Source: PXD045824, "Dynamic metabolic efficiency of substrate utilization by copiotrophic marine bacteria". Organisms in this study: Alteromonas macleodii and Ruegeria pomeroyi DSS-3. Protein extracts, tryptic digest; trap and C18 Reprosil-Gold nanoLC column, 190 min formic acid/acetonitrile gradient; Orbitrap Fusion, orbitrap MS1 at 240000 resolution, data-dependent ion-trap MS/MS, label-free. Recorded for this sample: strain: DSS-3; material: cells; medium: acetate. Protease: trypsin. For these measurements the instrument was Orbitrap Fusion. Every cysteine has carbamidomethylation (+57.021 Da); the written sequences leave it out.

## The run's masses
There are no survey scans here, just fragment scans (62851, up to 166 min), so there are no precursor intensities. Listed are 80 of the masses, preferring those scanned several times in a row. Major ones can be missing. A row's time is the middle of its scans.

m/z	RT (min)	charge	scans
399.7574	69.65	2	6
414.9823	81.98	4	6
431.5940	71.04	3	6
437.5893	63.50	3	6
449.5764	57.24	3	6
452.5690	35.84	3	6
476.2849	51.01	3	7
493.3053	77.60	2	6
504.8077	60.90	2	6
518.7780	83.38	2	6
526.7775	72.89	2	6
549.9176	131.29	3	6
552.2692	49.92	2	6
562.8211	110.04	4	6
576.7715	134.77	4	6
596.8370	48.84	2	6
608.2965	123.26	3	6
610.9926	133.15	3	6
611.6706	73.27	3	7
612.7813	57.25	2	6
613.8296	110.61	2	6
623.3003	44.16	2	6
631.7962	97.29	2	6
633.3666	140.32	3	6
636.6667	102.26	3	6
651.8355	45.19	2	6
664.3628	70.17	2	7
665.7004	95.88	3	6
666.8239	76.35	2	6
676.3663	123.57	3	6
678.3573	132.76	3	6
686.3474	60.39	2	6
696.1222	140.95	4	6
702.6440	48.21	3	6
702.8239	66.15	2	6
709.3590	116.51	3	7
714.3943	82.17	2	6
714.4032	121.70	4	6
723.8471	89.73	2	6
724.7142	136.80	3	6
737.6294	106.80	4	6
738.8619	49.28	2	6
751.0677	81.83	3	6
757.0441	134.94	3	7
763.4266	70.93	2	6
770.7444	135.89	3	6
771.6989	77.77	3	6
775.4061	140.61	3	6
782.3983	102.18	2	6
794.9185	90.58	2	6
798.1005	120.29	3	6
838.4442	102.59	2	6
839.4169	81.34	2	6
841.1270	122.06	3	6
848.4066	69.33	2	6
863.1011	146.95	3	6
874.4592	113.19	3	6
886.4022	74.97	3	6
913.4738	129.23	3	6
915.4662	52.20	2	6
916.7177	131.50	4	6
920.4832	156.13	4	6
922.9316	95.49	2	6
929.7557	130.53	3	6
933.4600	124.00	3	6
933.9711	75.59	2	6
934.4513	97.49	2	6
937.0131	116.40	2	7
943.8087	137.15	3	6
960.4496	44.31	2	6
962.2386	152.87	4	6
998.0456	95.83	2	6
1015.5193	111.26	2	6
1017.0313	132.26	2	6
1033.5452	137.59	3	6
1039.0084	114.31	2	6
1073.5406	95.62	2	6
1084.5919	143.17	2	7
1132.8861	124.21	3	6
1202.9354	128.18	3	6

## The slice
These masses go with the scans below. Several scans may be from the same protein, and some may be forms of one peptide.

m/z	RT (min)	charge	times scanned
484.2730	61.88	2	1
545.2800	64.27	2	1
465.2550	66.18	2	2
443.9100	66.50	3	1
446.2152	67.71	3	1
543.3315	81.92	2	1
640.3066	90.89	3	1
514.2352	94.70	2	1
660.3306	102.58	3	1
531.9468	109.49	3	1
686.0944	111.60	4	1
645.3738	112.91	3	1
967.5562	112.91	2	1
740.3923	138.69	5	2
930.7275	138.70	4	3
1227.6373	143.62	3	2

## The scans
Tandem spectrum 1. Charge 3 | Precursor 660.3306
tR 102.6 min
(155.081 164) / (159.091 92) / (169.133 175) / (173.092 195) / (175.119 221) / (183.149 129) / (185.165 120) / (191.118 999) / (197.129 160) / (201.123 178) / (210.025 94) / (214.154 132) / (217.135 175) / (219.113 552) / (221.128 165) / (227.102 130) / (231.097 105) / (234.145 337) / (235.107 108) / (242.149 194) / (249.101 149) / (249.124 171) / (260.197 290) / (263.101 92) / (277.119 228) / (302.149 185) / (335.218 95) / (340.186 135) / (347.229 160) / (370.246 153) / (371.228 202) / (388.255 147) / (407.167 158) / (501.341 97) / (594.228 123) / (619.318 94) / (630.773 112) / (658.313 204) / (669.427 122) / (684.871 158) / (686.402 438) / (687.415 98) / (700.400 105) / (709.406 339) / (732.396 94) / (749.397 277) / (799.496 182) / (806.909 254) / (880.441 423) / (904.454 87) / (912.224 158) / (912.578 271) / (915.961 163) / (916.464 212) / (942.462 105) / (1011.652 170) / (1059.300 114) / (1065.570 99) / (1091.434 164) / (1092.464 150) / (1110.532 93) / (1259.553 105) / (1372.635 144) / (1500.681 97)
Matches: {"FAFDEGWRADNPAIQIK at M+1": "99%"}
Annotated peaks: a2 at 191.118, b2 at 219.113, y15^2+ at 880.441, y2 at 260.197, y13^2+ at 749.397, y14^2+ at 806.909, y16^2+ 13C at 916.464, y3-NH3 at 371.228, y16^2+ at 915.961, y12^2+ at 684.871, y3-H2O at 370.246, y3 at 388.255, y6 at 669.427, y4 at 501.341, y6^2+ at 335.218, imm(W) at 159.091

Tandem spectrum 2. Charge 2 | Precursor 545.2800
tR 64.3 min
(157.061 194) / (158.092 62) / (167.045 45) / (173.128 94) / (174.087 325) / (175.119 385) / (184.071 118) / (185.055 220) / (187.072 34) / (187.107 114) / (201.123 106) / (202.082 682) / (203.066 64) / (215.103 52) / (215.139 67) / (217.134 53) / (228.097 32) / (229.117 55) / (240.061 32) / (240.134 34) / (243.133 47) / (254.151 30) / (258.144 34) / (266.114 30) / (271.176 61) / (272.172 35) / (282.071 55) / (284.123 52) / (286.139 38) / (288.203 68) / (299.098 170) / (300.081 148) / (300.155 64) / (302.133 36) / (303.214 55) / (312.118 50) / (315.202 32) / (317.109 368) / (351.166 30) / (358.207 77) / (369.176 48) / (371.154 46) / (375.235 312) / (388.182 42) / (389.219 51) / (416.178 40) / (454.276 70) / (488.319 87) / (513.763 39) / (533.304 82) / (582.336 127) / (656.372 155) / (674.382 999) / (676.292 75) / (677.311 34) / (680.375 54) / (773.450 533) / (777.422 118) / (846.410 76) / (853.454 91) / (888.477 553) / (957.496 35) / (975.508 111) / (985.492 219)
Matches: {"NSDVEGISIR": "99%"}
Annotated peaks: y6 at 674.382, b2 at 202.082, y8 at 888.477, y7 at 773.450, y1 at 175.119, b3 at 317.109, a2 at 174.087, y3 at 375.235, b2-NH3 at 185.055, b3-H2O at 299.098, y6-H2O at 656.372, b3-NH3 at 300.081, b2-H2O at 184.071, internal DV-CO at 187.107, y9 at 975.508, internal IS at 201.123, internal IS-CO at 173.128, y4 at 488.319, y3-NH3 at 358.207, y2 at 288.203, internal SD at 203.066, internal EGI at 300.155, y1-NH3 at 158.092, y2-NH3 at 271.176, internal VE at 229.117, internal SDV-H2O at 284.123, internal DV at 215.103, a4 at 388.182, b4 at 416.178, internal VEG at 286.139, internal SDV at 302.133, y9-H2O at 957.496, internal EG at 187.072, internal GIS-H2O at 240.134, internal GIS at 258.144

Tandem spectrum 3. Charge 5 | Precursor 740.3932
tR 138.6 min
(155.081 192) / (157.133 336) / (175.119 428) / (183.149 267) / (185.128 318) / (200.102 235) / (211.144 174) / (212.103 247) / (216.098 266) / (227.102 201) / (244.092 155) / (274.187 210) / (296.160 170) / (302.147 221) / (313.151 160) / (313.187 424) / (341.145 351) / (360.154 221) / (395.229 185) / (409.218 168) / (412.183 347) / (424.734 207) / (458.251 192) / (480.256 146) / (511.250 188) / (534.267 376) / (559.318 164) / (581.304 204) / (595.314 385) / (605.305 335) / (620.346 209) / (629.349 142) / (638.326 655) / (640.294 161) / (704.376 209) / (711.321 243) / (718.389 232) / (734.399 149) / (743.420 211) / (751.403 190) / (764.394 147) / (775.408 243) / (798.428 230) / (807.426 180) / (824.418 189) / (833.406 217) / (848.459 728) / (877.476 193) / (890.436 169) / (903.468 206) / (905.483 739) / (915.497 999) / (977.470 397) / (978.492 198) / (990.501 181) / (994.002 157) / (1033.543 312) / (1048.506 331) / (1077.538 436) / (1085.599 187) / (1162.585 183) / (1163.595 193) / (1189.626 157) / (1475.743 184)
Matches: {"QALVAEVPHLAQIDQVPENAVEALEQGPLGTASFR": "90%"}
Annotated peaks: y9 at 905.483, y8 at 848.459, y6 at 638.326, y1 at 175.119, b3 at 313.187, b6-NH3 at 595.314, internal PEN at 341.145, internal PENA at 412.183, y10 at 1033.543, b2 at 200.102, b15-H2O^2+ at 798.428, b12-H2O^2+ at 620.346, y8^2+ at 424.734, y5 at 581.304, y11 13C at 1163.595, y7 at 751.403, internal PENAV at 511.250, b4-NH3 at 395.229, y14 at 1475.743, y11 at 1162.585, b15^2+ at 807.426, b3-NH3 at 296.160, y3 at 409.218, internal PENAVE at 640.294, b14-H2O^2+ at 734.399, y4 at 480.256, b12^2+ at 629.349
Further peaks fit a co-eluting peptide: TNPILADWQTPFDIAPFDR [z=3] - b2 at 216.098, b3 at 313.151, y4 at 534.267, y5 at 605.305, y6 at 718.389, y9 at 1077.538

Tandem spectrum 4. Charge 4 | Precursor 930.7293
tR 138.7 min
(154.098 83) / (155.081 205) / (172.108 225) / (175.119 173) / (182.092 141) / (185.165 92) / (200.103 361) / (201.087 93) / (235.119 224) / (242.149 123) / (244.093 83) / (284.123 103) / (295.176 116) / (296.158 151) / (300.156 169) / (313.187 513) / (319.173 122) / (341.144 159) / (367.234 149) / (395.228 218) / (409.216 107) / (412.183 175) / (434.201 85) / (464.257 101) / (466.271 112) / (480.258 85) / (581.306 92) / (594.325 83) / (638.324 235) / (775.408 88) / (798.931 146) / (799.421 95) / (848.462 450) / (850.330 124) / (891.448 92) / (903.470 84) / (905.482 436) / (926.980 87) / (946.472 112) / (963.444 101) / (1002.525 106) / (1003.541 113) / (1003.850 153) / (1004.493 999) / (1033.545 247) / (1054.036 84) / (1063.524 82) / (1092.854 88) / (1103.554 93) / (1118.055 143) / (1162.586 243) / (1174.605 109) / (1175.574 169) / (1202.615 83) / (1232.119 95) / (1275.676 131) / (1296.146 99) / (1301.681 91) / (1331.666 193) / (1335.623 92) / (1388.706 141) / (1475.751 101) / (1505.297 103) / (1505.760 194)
Against scan 3, this peptide measures about 21.96 Da heavier. The peaks in common include scan 3's y3, y4, y5, y6, y8, y9, y10 and y11.
Matches: {"QALVAEVPHLAQIDQVPENAVEALEQGPLGTASFR with a sodium ion in place of a proton (+21.982 Da) (unlocalised)": "90%"}
Annotated peaks: y19^2+ at 1004.493, b3 at 313.187, y8 at 848.462, y9 at 905.482, b2 at 200.103, y10 at 1033.545, y11 at 1162.586, y6 at 638.324, a2 at 172.108, internal PH at 235.119, b4-NH3 at 395.228, internal GP at 155.081, y25^2+ at 1331.666, internal PENA at 412.183, y1 at 175.119, internal VAE at 300.156, y22^2+ at 1175.574, internal PEN at 341.144, y28^3+ at 1003.850, b3-NH3 at 296.158, b15-NH3^2+ at 798.931, y21^2+ at 1118.055, b2-H2O at 182.092, y12 at 1275.676, internal QI at 242.149, b3-H2O at 295.176, b5-NH3 at 466.271, y3 at 409.216, b9-H2O^2+ at 464.257, y24^2+ at 1296.146, y23^2+ at 1232.119, internal AE at 201.087, y31^3+ at 1103.554, y17^2+ at 891.448, y5 at 581.306, y4 at 480.258, y20^2+ at 1054.036, internal DQ at 244.093, b6-H2O at 594.325

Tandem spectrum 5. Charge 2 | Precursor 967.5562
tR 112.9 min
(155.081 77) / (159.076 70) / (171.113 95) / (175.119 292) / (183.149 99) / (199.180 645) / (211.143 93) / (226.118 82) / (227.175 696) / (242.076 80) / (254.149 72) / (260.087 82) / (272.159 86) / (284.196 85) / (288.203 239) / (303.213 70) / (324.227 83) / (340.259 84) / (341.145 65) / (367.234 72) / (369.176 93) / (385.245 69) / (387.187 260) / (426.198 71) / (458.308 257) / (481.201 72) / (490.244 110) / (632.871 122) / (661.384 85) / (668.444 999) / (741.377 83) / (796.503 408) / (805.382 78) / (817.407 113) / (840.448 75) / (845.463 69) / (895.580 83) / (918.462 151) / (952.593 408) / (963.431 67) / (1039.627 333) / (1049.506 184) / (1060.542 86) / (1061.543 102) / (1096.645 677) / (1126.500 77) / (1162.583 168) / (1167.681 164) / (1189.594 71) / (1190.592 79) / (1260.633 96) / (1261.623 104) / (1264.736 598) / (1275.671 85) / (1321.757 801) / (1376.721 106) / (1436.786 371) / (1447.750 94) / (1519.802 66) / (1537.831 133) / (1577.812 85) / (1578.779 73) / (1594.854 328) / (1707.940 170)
Matches: {"IILGTDGPAGSGVQPLGILR": "99%"}
Annotated peaks: y6 at 668.444, y14 at 1321.757, b2 at 227.175, y11 at 1096.645, a2 at 199.180, y13 at 1264.736, y9 at 952.593, y7 at 796.503, y15 at 1436.786, y10 at 1039.627, y17 at 1594.854, y1 at 175.119, internal LGTD at 387.187, y4 at 458.308, y2 at 288.203, y18 at 1707.940, y12 at 1167.681, y16 at 1537.831, y13^2+ at 632.871, internal PL-CO at 183.149, internal LG at 171.113, internal PL at 211.143, internal LGT at 272.159, internal ILG at 284.196, y14^2+ at 661.384, b3 at 340.259, internal QP at 226.118, internal GP at 155.081, internal LGT-H2O at 254.149, internal GT at 159.076, internal ILGT at 385.245, y18-H2O^2+ at 845.463, internal DGPA at 341.145

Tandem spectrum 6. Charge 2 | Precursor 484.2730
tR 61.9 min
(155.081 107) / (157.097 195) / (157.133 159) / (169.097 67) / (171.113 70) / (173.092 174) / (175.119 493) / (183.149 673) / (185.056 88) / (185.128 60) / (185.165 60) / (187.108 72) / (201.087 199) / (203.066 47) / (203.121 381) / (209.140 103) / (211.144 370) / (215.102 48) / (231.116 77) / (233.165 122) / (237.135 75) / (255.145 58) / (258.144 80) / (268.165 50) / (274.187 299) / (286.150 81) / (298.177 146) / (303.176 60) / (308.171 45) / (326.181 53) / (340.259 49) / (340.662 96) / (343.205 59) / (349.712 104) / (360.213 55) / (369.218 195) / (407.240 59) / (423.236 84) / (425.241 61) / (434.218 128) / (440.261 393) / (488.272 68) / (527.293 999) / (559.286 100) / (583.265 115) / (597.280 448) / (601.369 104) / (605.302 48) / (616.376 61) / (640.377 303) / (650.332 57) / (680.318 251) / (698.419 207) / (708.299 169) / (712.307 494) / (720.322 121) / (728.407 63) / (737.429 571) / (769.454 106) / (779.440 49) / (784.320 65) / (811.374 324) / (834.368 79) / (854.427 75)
Matches: {"MVPLSPPAR": "99%"}
Annotated peaks: y5 at 527.293, y7 at 737.429, y1 at 175.119, y4 at 440.261, a2 at 203.121, y6 at 640.377, y7^2+ at 369.218, internal PLS at 298.177, b2 at 231.116, y3 at 343.205, y5-H2O^2+ at 255.145, y7-H2O^2+ at 360.213, y3-NH3 at 326.181
Further peaks fit a co-eluting peptide: GVVDYMQR [z=2] - b2 at 157.097, y2 at 303.176, y3 at 434.218, y4 at 597.280, y5 at 712.307, y6 at 811.374

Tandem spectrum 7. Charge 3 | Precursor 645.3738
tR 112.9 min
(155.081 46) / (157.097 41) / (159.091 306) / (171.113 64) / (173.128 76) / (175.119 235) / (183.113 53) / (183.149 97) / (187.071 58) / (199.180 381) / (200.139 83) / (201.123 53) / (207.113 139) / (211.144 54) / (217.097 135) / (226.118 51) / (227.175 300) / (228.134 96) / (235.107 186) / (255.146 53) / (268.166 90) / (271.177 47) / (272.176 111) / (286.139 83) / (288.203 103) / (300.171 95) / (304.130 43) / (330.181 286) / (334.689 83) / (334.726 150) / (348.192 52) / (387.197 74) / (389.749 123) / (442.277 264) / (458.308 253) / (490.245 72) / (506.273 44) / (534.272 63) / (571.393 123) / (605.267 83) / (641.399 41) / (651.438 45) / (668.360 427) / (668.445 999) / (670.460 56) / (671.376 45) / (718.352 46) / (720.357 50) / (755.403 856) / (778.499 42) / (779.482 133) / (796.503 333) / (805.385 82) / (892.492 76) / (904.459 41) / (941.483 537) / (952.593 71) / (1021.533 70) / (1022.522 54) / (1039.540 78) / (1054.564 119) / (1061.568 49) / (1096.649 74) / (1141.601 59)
The same neutral mass as scan 5, at another charge and at about the same time. The peaks in common include scan 5's b2, y1, y2, y4, y6, y7, y9 and y11.
Matches: {"IILGTDGPAGSGVQPLGILR": "99%"}
Annotated peaks: y6 at 668.445, a2 at 199.180, y7 at 796.503, b2 at 227.175, y4 at 458.308, y1 at 175.119, y6^2+ at 334.726, y7-NH3 at 779.482, y5 at 571.393, y2 at 288.203, internal PLG at 268.166, b12 at 1039.540, y11 at 1096.649, y9 at 952.593, b12-H2O at 1021.533, internal GPA at 226.118, y2-NH3 at 271.177

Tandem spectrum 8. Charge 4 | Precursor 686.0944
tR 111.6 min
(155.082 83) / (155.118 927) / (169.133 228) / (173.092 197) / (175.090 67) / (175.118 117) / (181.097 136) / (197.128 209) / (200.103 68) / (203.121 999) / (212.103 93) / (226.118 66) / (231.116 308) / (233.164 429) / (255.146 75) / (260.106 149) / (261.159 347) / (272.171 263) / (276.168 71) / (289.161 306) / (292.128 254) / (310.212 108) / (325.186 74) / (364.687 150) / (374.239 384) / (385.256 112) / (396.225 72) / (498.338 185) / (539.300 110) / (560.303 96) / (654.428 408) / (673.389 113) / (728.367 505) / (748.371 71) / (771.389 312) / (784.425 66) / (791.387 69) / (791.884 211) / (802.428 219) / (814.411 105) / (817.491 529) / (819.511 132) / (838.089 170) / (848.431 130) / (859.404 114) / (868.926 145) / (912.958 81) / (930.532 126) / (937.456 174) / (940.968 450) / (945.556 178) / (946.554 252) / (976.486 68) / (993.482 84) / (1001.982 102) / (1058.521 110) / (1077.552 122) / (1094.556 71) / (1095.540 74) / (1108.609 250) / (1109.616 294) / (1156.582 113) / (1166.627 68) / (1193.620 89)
Matches: {"VMAGAPVIEHGMVEQDFKELADAGVK": "90%"}
Annotated peaks: a2 at 203.121, y4 at 374.239, y21^3+ at 771.389, b2 at 231.116, y8 at 802.428, y17^2+ at 937.456, internal MAG at 260.106, y16^2+ at 868.926, y9 at 930.532, y7 at 673.389, y21^2+ at 1156.582, y19^2+ at 1058.521, y10^2+ at 539.300, internal PVI at 310.212, y18^2+ at 1001.982, y6 at 560.303, internal GAPV at 325.186, internal AGA at 200.103, internal GAP at 226.118, y8-H2O at 784.425

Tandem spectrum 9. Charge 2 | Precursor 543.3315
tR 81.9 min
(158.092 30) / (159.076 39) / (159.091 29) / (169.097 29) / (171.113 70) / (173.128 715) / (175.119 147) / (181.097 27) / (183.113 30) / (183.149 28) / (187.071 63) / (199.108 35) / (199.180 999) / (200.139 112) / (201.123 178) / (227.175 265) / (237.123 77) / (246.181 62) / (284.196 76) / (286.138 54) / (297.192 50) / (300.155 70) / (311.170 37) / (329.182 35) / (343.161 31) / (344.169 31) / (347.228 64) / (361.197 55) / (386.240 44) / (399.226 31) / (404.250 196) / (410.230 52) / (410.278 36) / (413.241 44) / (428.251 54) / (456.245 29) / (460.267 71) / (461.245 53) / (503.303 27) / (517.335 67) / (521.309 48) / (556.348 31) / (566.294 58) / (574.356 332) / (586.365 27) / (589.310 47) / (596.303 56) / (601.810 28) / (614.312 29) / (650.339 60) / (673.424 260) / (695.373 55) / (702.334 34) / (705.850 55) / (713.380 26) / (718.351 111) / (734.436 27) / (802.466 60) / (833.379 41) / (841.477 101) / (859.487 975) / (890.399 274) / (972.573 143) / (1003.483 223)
Matches: {"LLGEVGLGTVK": "99%"}
Annotated peaks: a2 at 199.180, y9 at 859.487, y6 at 574.356, b2 at 227.175, y7 at 673.424, y4 at 404.250, y10 at 972.573, y9-H2O at 841.477, b3 at 284.196, internal LG at 171.113, internal LGE at 300.155, y5 at 517.335, y3 at 347.228, internal GE at 187.071, y2 at 246.181, y8 at 802.466, internal GEV at 286.138, b4 at 413.241, y4-H2O at 386.240, internal GT at 159.076, internal GLGT at 329.182, y6-H2O at 556.348, internal LGEV at 399.226, internal GEVG at 343.161
Further peaks fit a co-eluting peptide: SIEPAKLGDEEVWR [z=3] - y1 at 175.119, b2 at 201.123, y2 at 361.197, y3 at 460.267, y4 at 589.310, y5 at 718.351, y6 at 833.379, y7 at 890.399, y8 at 1003.483

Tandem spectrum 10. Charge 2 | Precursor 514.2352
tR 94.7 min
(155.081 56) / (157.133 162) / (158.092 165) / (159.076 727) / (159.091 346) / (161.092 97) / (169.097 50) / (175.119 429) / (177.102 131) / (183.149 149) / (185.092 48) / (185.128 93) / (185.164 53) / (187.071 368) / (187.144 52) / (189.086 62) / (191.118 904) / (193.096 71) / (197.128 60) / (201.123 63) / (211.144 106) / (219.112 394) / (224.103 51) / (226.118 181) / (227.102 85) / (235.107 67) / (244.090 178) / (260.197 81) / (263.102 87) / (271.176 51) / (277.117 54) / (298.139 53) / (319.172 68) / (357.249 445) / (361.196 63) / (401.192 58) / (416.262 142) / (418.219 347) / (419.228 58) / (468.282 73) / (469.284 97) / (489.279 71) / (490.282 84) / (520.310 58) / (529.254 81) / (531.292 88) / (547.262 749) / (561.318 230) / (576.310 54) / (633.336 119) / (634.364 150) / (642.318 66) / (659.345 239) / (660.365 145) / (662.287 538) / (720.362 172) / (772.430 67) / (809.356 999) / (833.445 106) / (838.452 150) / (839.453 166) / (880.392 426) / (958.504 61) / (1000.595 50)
Matches: {"FAFDEGWR": "99%"}
Annotated peaks: y6 at 809.356, a2 at 191.118, y4 at 547.262, internal EG-CO at 159.076, y5 at 662.287, y1 at 175.119, y7 at 880.392, b2 at 219.112, internal EG at 187.071, y3 at 418.219, imm(W) at 159.091, y1-NH3 at 158.092, internal FD at 263.102, y4-H2O at 529.254, internal FD-CO at 235.107, y2 at 361.196, y3-NH3 at 401.192

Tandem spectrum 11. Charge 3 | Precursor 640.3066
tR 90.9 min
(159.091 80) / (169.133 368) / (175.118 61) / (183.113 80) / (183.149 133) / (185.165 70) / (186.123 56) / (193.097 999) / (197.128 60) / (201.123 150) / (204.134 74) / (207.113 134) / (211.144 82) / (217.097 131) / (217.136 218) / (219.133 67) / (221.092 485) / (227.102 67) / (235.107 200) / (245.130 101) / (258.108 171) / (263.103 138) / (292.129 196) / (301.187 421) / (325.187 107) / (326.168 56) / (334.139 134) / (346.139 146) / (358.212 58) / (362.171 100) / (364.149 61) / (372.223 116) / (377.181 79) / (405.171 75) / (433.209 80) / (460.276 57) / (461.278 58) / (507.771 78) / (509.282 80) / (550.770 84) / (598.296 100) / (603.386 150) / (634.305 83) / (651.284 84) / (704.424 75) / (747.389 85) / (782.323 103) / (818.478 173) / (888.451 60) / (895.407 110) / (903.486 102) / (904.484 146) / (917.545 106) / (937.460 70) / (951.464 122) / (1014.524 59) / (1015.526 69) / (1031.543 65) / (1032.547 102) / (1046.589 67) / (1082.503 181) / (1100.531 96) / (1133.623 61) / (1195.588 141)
Matches: {"GYAADFVLMDQAQHAPGK": "99%"}
Annotated peaks: a2 at 193.097, b2 at 221.092, y3 at 301.187, b3 at 292.129, y10 at 1082.503, internal AAD at 258.108, y11 at 1195.588, internal ADF at 334.139, y9 at 951.464, y4 at 372.223, y11^2+ at 598.296, internal DFV at 362.171, parent-H2O^3+ at 634.305, internal ADFV at 433.209, y5 at 509.282, y2 at 204.134, y2-H2O at 186.123
Further peaks fit a co-eluting peptide: FSEVNTPFIVK [z=2] - b2 at 235.107, b3 at 364.149, y5 at 603.386, y7 at 818.478, y8 at 917.545, y9 at 1046.589, y10 at 1133.623

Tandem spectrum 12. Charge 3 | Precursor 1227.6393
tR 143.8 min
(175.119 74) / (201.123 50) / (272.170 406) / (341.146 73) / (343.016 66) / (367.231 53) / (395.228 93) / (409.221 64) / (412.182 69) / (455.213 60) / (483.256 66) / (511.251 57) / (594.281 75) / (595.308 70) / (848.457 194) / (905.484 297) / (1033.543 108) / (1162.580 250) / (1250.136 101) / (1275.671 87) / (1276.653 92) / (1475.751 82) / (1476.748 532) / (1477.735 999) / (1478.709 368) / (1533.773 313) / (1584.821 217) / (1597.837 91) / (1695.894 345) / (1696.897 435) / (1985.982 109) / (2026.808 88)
Against scan 3, the neutral mass is about 17.03 Da lighter. Recurring here: scan 3's y1, y3, y8, y9, y10, y11 and y14.
Matches: {"[Gln->pyro-Glu]-QALVAEVPHLAQIDQVPENAVEALEQGPLGTASFR": "90%"}
Annotated peaks: b16 13C at 1696.897, b16 at 1695.894, y9 at 905.484, y11 at 1162.580, y8 at 848.457, y19 at 1985.982, y10 at 1033.543, b4 at 395.228, y24-NH3^2+ at 1276.653, y12 at 1275.671, y14 at 1475.751, y1 at 175.119, internal PEN at 341.146, b6 at 595.308, internal PENA at 412.182, y3 at 409.221, internal PENAV at 511.251, a4 at 367.231

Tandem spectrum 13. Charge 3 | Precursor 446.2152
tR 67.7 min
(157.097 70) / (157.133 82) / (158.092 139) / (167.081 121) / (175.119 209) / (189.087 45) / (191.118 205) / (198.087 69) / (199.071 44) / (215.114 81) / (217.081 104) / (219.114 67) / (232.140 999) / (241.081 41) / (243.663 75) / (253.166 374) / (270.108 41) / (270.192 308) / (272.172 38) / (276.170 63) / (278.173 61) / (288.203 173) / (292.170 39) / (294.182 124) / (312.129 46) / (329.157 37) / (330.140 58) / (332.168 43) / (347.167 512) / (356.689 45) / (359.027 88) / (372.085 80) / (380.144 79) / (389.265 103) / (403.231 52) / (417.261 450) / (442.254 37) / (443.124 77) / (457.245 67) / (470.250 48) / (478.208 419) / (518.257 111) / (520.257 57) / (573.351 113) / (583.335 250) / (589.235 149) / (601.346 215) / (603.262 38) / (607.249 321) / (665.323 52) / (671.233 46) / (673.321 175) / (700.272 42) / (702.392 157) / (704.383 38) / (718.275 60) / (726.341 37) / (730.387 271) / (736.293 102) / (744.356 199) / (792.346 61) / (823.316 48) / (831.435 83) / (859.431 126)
Matches: {"IRFPSEEMDGR": "99%"}
Annotated peaks: y2 at 232.140, y3 at 347.167, b3 at 417.261, y4 at 478.208, b2-NH3 at 253.166, y5 at 607.249, b2 at 270.192, b6 at 730.387, b5-H2O at 583.335, b5 at 601.346, y1 at 175.119, a6 at 702.392, y5-H2O at 589.235, y1-NH3 at 158.092, b7 at 859.431, a5 at 573.351, internal SE at 217.081, a3 at 389.265, y6 at 736.293, a7 at 831.435, y2-NH3 at 215.114, y6-H2O at 718.275, y3-NH3 at 330.140, b6-H2O^2+ at 356.689, internal SE-CO at 189.087, internal SE-H2O at 199.071, b5-H2O^2+ at 292.170, y3-H2O at 329.157

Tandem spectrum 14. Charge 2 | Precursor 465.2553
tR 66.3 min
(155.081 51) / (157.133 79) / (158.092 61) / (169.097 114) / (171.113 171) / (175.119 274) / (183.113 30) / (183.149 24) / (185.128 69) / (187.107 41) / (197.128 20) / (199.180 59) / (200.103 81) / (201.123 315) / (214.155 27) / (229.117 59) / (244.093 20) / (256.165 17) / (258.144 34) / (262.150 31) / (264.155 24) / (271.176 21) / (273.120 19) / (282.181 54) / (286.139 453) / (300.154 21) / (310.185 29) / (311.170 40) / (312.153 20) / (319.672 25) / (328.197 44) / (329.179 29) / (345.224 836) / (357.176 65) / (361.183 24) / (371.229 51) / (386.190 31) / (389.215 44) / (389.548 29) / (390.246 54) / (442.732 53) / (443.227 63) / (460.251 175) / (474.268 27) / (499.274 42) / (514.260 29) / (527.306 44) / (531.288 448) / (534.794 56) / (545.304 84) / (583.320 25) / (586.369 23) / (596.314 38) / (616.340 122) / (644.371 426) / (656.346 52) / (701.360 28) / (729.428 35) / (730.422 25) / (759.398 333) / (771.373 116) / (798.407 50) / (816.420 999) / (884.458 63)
Matches: {"IGDLADGIR": "99%"}
Annotated peaks: y8 at 816.420, y3 at 345.224, b3 at 286.139, y5 at 531.288, y6 at 644.371, y7 at 759.398, y1 at 175.119, y4 at 460.251, b2 at 171.113, internal LA-CO at 157.133, internal LA at 185.128, internal GDLA at 357.176, y4-NH3 at 443.227, y1-NH3 at 158.092, y8-H2O at 798.407, y3-NH3 at 328.197, a3 at 258.144, y5-NH3 at 514.260, y2-NH3 at 271.176, internal DLA at 300.154, internal ADG at 244.093
Further peaks fit a co-eluting peptide: DLPALIDEHKSR [z=3] - b2 at 229.117, y2 at 262.150, y3 at 390.246, y4 at 527.306, y5 at 656.346, y6 at 771.373, y7 at 884.458

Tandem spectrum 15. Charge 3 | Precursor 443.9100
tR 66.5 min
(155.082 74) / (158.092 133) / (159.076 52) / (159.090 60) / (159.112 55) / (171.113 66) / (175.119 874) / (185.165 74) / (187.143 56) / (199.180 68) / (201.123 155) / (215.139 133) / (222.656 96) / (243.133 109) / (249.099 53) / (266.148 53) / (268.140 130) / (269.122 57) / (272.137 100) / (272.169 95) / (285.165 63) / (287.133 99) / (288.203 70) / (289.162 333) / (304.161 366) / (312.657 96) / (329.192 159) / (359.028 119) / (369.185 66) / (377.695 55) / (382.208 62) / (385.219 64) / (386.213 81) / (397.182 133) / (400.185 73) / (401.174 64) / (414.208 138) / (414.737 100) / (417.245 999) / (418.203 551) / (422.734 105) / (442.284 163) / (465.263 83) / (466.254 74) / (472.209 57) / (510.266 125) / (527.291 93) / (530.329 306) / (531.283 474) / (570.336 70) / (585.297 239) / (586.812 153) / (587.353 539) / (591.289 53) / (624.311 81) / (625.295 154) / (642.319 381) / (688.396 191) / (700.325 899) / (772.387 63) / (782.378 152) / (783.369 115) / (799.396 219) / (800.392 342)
Matches: {"QRELDTGLLER": "99%"}
Annotated peaks: y3 at 417.245, y1 at 175.119, y5 at 587.353, b5 at 642.319, y2 at 304.161, b7 at 800.392, y4 at 530.329, y6 at 688.396, b5-NH3 at 625.295, b7-H2O at 782.378, b3 at 414.208, internal EL-CO at 215.139, b3-NH3 at 397.182, y1-NH3 at 158.092, b2-NH3 at 268.140, b4-NH3 at 510.266, b7-NH3 at 783.369, internal EL at 243.133, y2-NH3 at 287.133, b5-H2O^2+ at 312.657, b4 at 527.291, a3 at 386.213, b5-H2O at 624.311, internal GL at 171.113, b2 at 285.165, internal TG at 159.076

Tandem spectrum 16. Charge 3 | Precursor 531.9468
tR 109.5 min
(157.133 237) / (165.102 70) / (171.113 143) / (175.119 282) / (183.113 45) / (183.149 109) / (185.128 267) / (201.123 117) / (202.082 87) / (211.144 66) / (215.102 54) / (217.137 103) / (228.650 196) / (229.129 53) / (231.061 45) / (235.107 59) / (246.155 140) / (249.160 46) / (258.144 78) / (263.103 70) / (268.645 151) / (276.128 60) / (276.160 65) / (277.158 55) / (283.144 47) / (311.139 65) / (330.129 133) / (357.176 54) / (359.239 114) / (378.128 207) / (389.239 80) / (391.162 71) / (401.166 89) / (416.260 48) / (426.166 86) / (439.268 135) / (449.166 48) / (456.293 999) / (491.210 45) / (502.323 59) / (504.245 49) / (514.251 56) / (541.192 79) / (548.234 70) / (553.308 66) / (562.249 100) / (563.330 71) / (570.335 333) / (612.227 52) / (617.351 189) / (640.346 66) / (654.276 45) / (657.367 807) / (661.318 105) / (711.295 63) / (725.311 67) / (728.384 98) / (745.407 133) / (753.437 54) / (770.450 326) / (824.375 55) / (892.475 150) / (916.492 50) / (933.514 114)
Matches: {"IAVDDFYLSNPIAR": "99%"}
Annotated peaks: y4 at 456.293, y6 at 657.367, y5 at 570.335, y7 at 770.450, y1 at 175.119, b2 at 185.128, a2 at 157.133, internal DDF at 378.128, y4^2+ at 228.650, y2 at 246.155, y4-NH3 at 439.268, internal VDD at 330.129, internal LS at 201.123, y3 at 359.239, y8 at 933.514, internal PI-CO at 183.149, b6 at 661.318, internal AVDD at 401.166, internal SN at 202.082, internal DFY at 426.166, internal DDFY at 541.192, internal DF at 263.103, y5-NH3 at 553.308, y6-NH3 at 640.346, internal PI at 211.144, internal FY at 311.139, internal DF-CO at 235.107, b5 at 514.251, b7 at 824.375, y5-NH3^2+ at 277.158, internal VD at 215.102, y2-NH3 at 229.129, y8-NH3 at 916.492, internal FY-CO at 283.144, internal LS-H2O at 183.113, internal DD at 231.061
Further peaks fit a co-eluting peptide: GLFQDLIEK [z=2] - b2 at 171.113, y3 at 389.239, y4 at 502.323, y5 at 617.351, y6 at 745.407, y7 at 892.475

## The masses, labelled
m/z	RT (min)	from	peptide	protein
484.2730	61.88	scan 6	MVPLSPPAR	xerD
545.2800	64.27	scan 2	NSDVEGISIR	hsdS
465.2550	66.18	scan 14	IGDLADGIR	hsdS
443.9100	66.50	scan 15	QRELDTGLLER	Amidohydrolase domain protein (Q5LV83)
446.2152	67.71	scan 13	IRFPSEEMDGR	hsdS
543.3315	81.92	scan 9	LLGEVGLGTVK	Amidohydrolase domain protein (Q5LV83)
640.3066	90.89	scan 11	GYAADFVLMDQAQHAPGK	Amidohydrolase domain protein (Q5LV83)
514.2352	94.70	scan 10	FAFDEGWR	xerD
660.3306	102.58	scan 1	FAFDEGWRADNPAIQIK at M+1	xerD
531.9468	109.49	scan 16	IAVDDFYLSNPIAR	nuoG
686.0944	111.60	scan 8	VMAGAPVIEHGMVEQDFKELADAGVK	Amidohydrolase domain protein (Q5LV83)
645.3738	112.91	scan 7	IILGTDGPAGSGVQPLGILR	Amidohydrolase domain protein (Q5LV83)
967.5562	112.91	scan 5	IILGTDGPAGSGVQPLGILR	Amidohydrolase domain protein (Q5LV83)
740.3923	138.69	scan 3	QALVAEVPHLAQIDQVPENAVEALEQGPLGTASFR	nuoG
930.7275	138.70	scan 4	QALVAEVPHLAQIDQVPENAVEALEQGPLGTASFR, carrying a sodium ion in place of a proton (+21.982 Da) at an undetermined site	nuoG
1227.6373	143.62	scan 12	[Gln->pyro-Glu]-QALVAEVPHLAQIDQVPENAVEALEQGPLGTASFR	nuoG

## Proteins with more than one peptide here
- Scans 1, 6 and 10: 3 peptides of Tyrosine recombinase XerD (xerD, Q5LSY2). These scans cover residues 89-105 and 185-193 of its 319 residues.
- Scans 2, 13 and 14: 3 peptides of Type I restriction-modification system, S subunit (hsdS, Q5LPW5). These scans cover residues 9-17, 145-154 and 328-338 of its 434 residues.
- Scans 3, 4, 12 and 16: 2 peptides of NADH-quinone oxidoreductase (nuoG, Q5LPS5). These scans cover residues 603-651 of its 674 residues.
- Scans 5, 7, 8, 9, 11 and 15: 5 peptides of Amidohydrolase domain protein (SPO0819, Q5LV83). These scans cover residues 136-172, 272-291 and 318-346 of its 388 residues.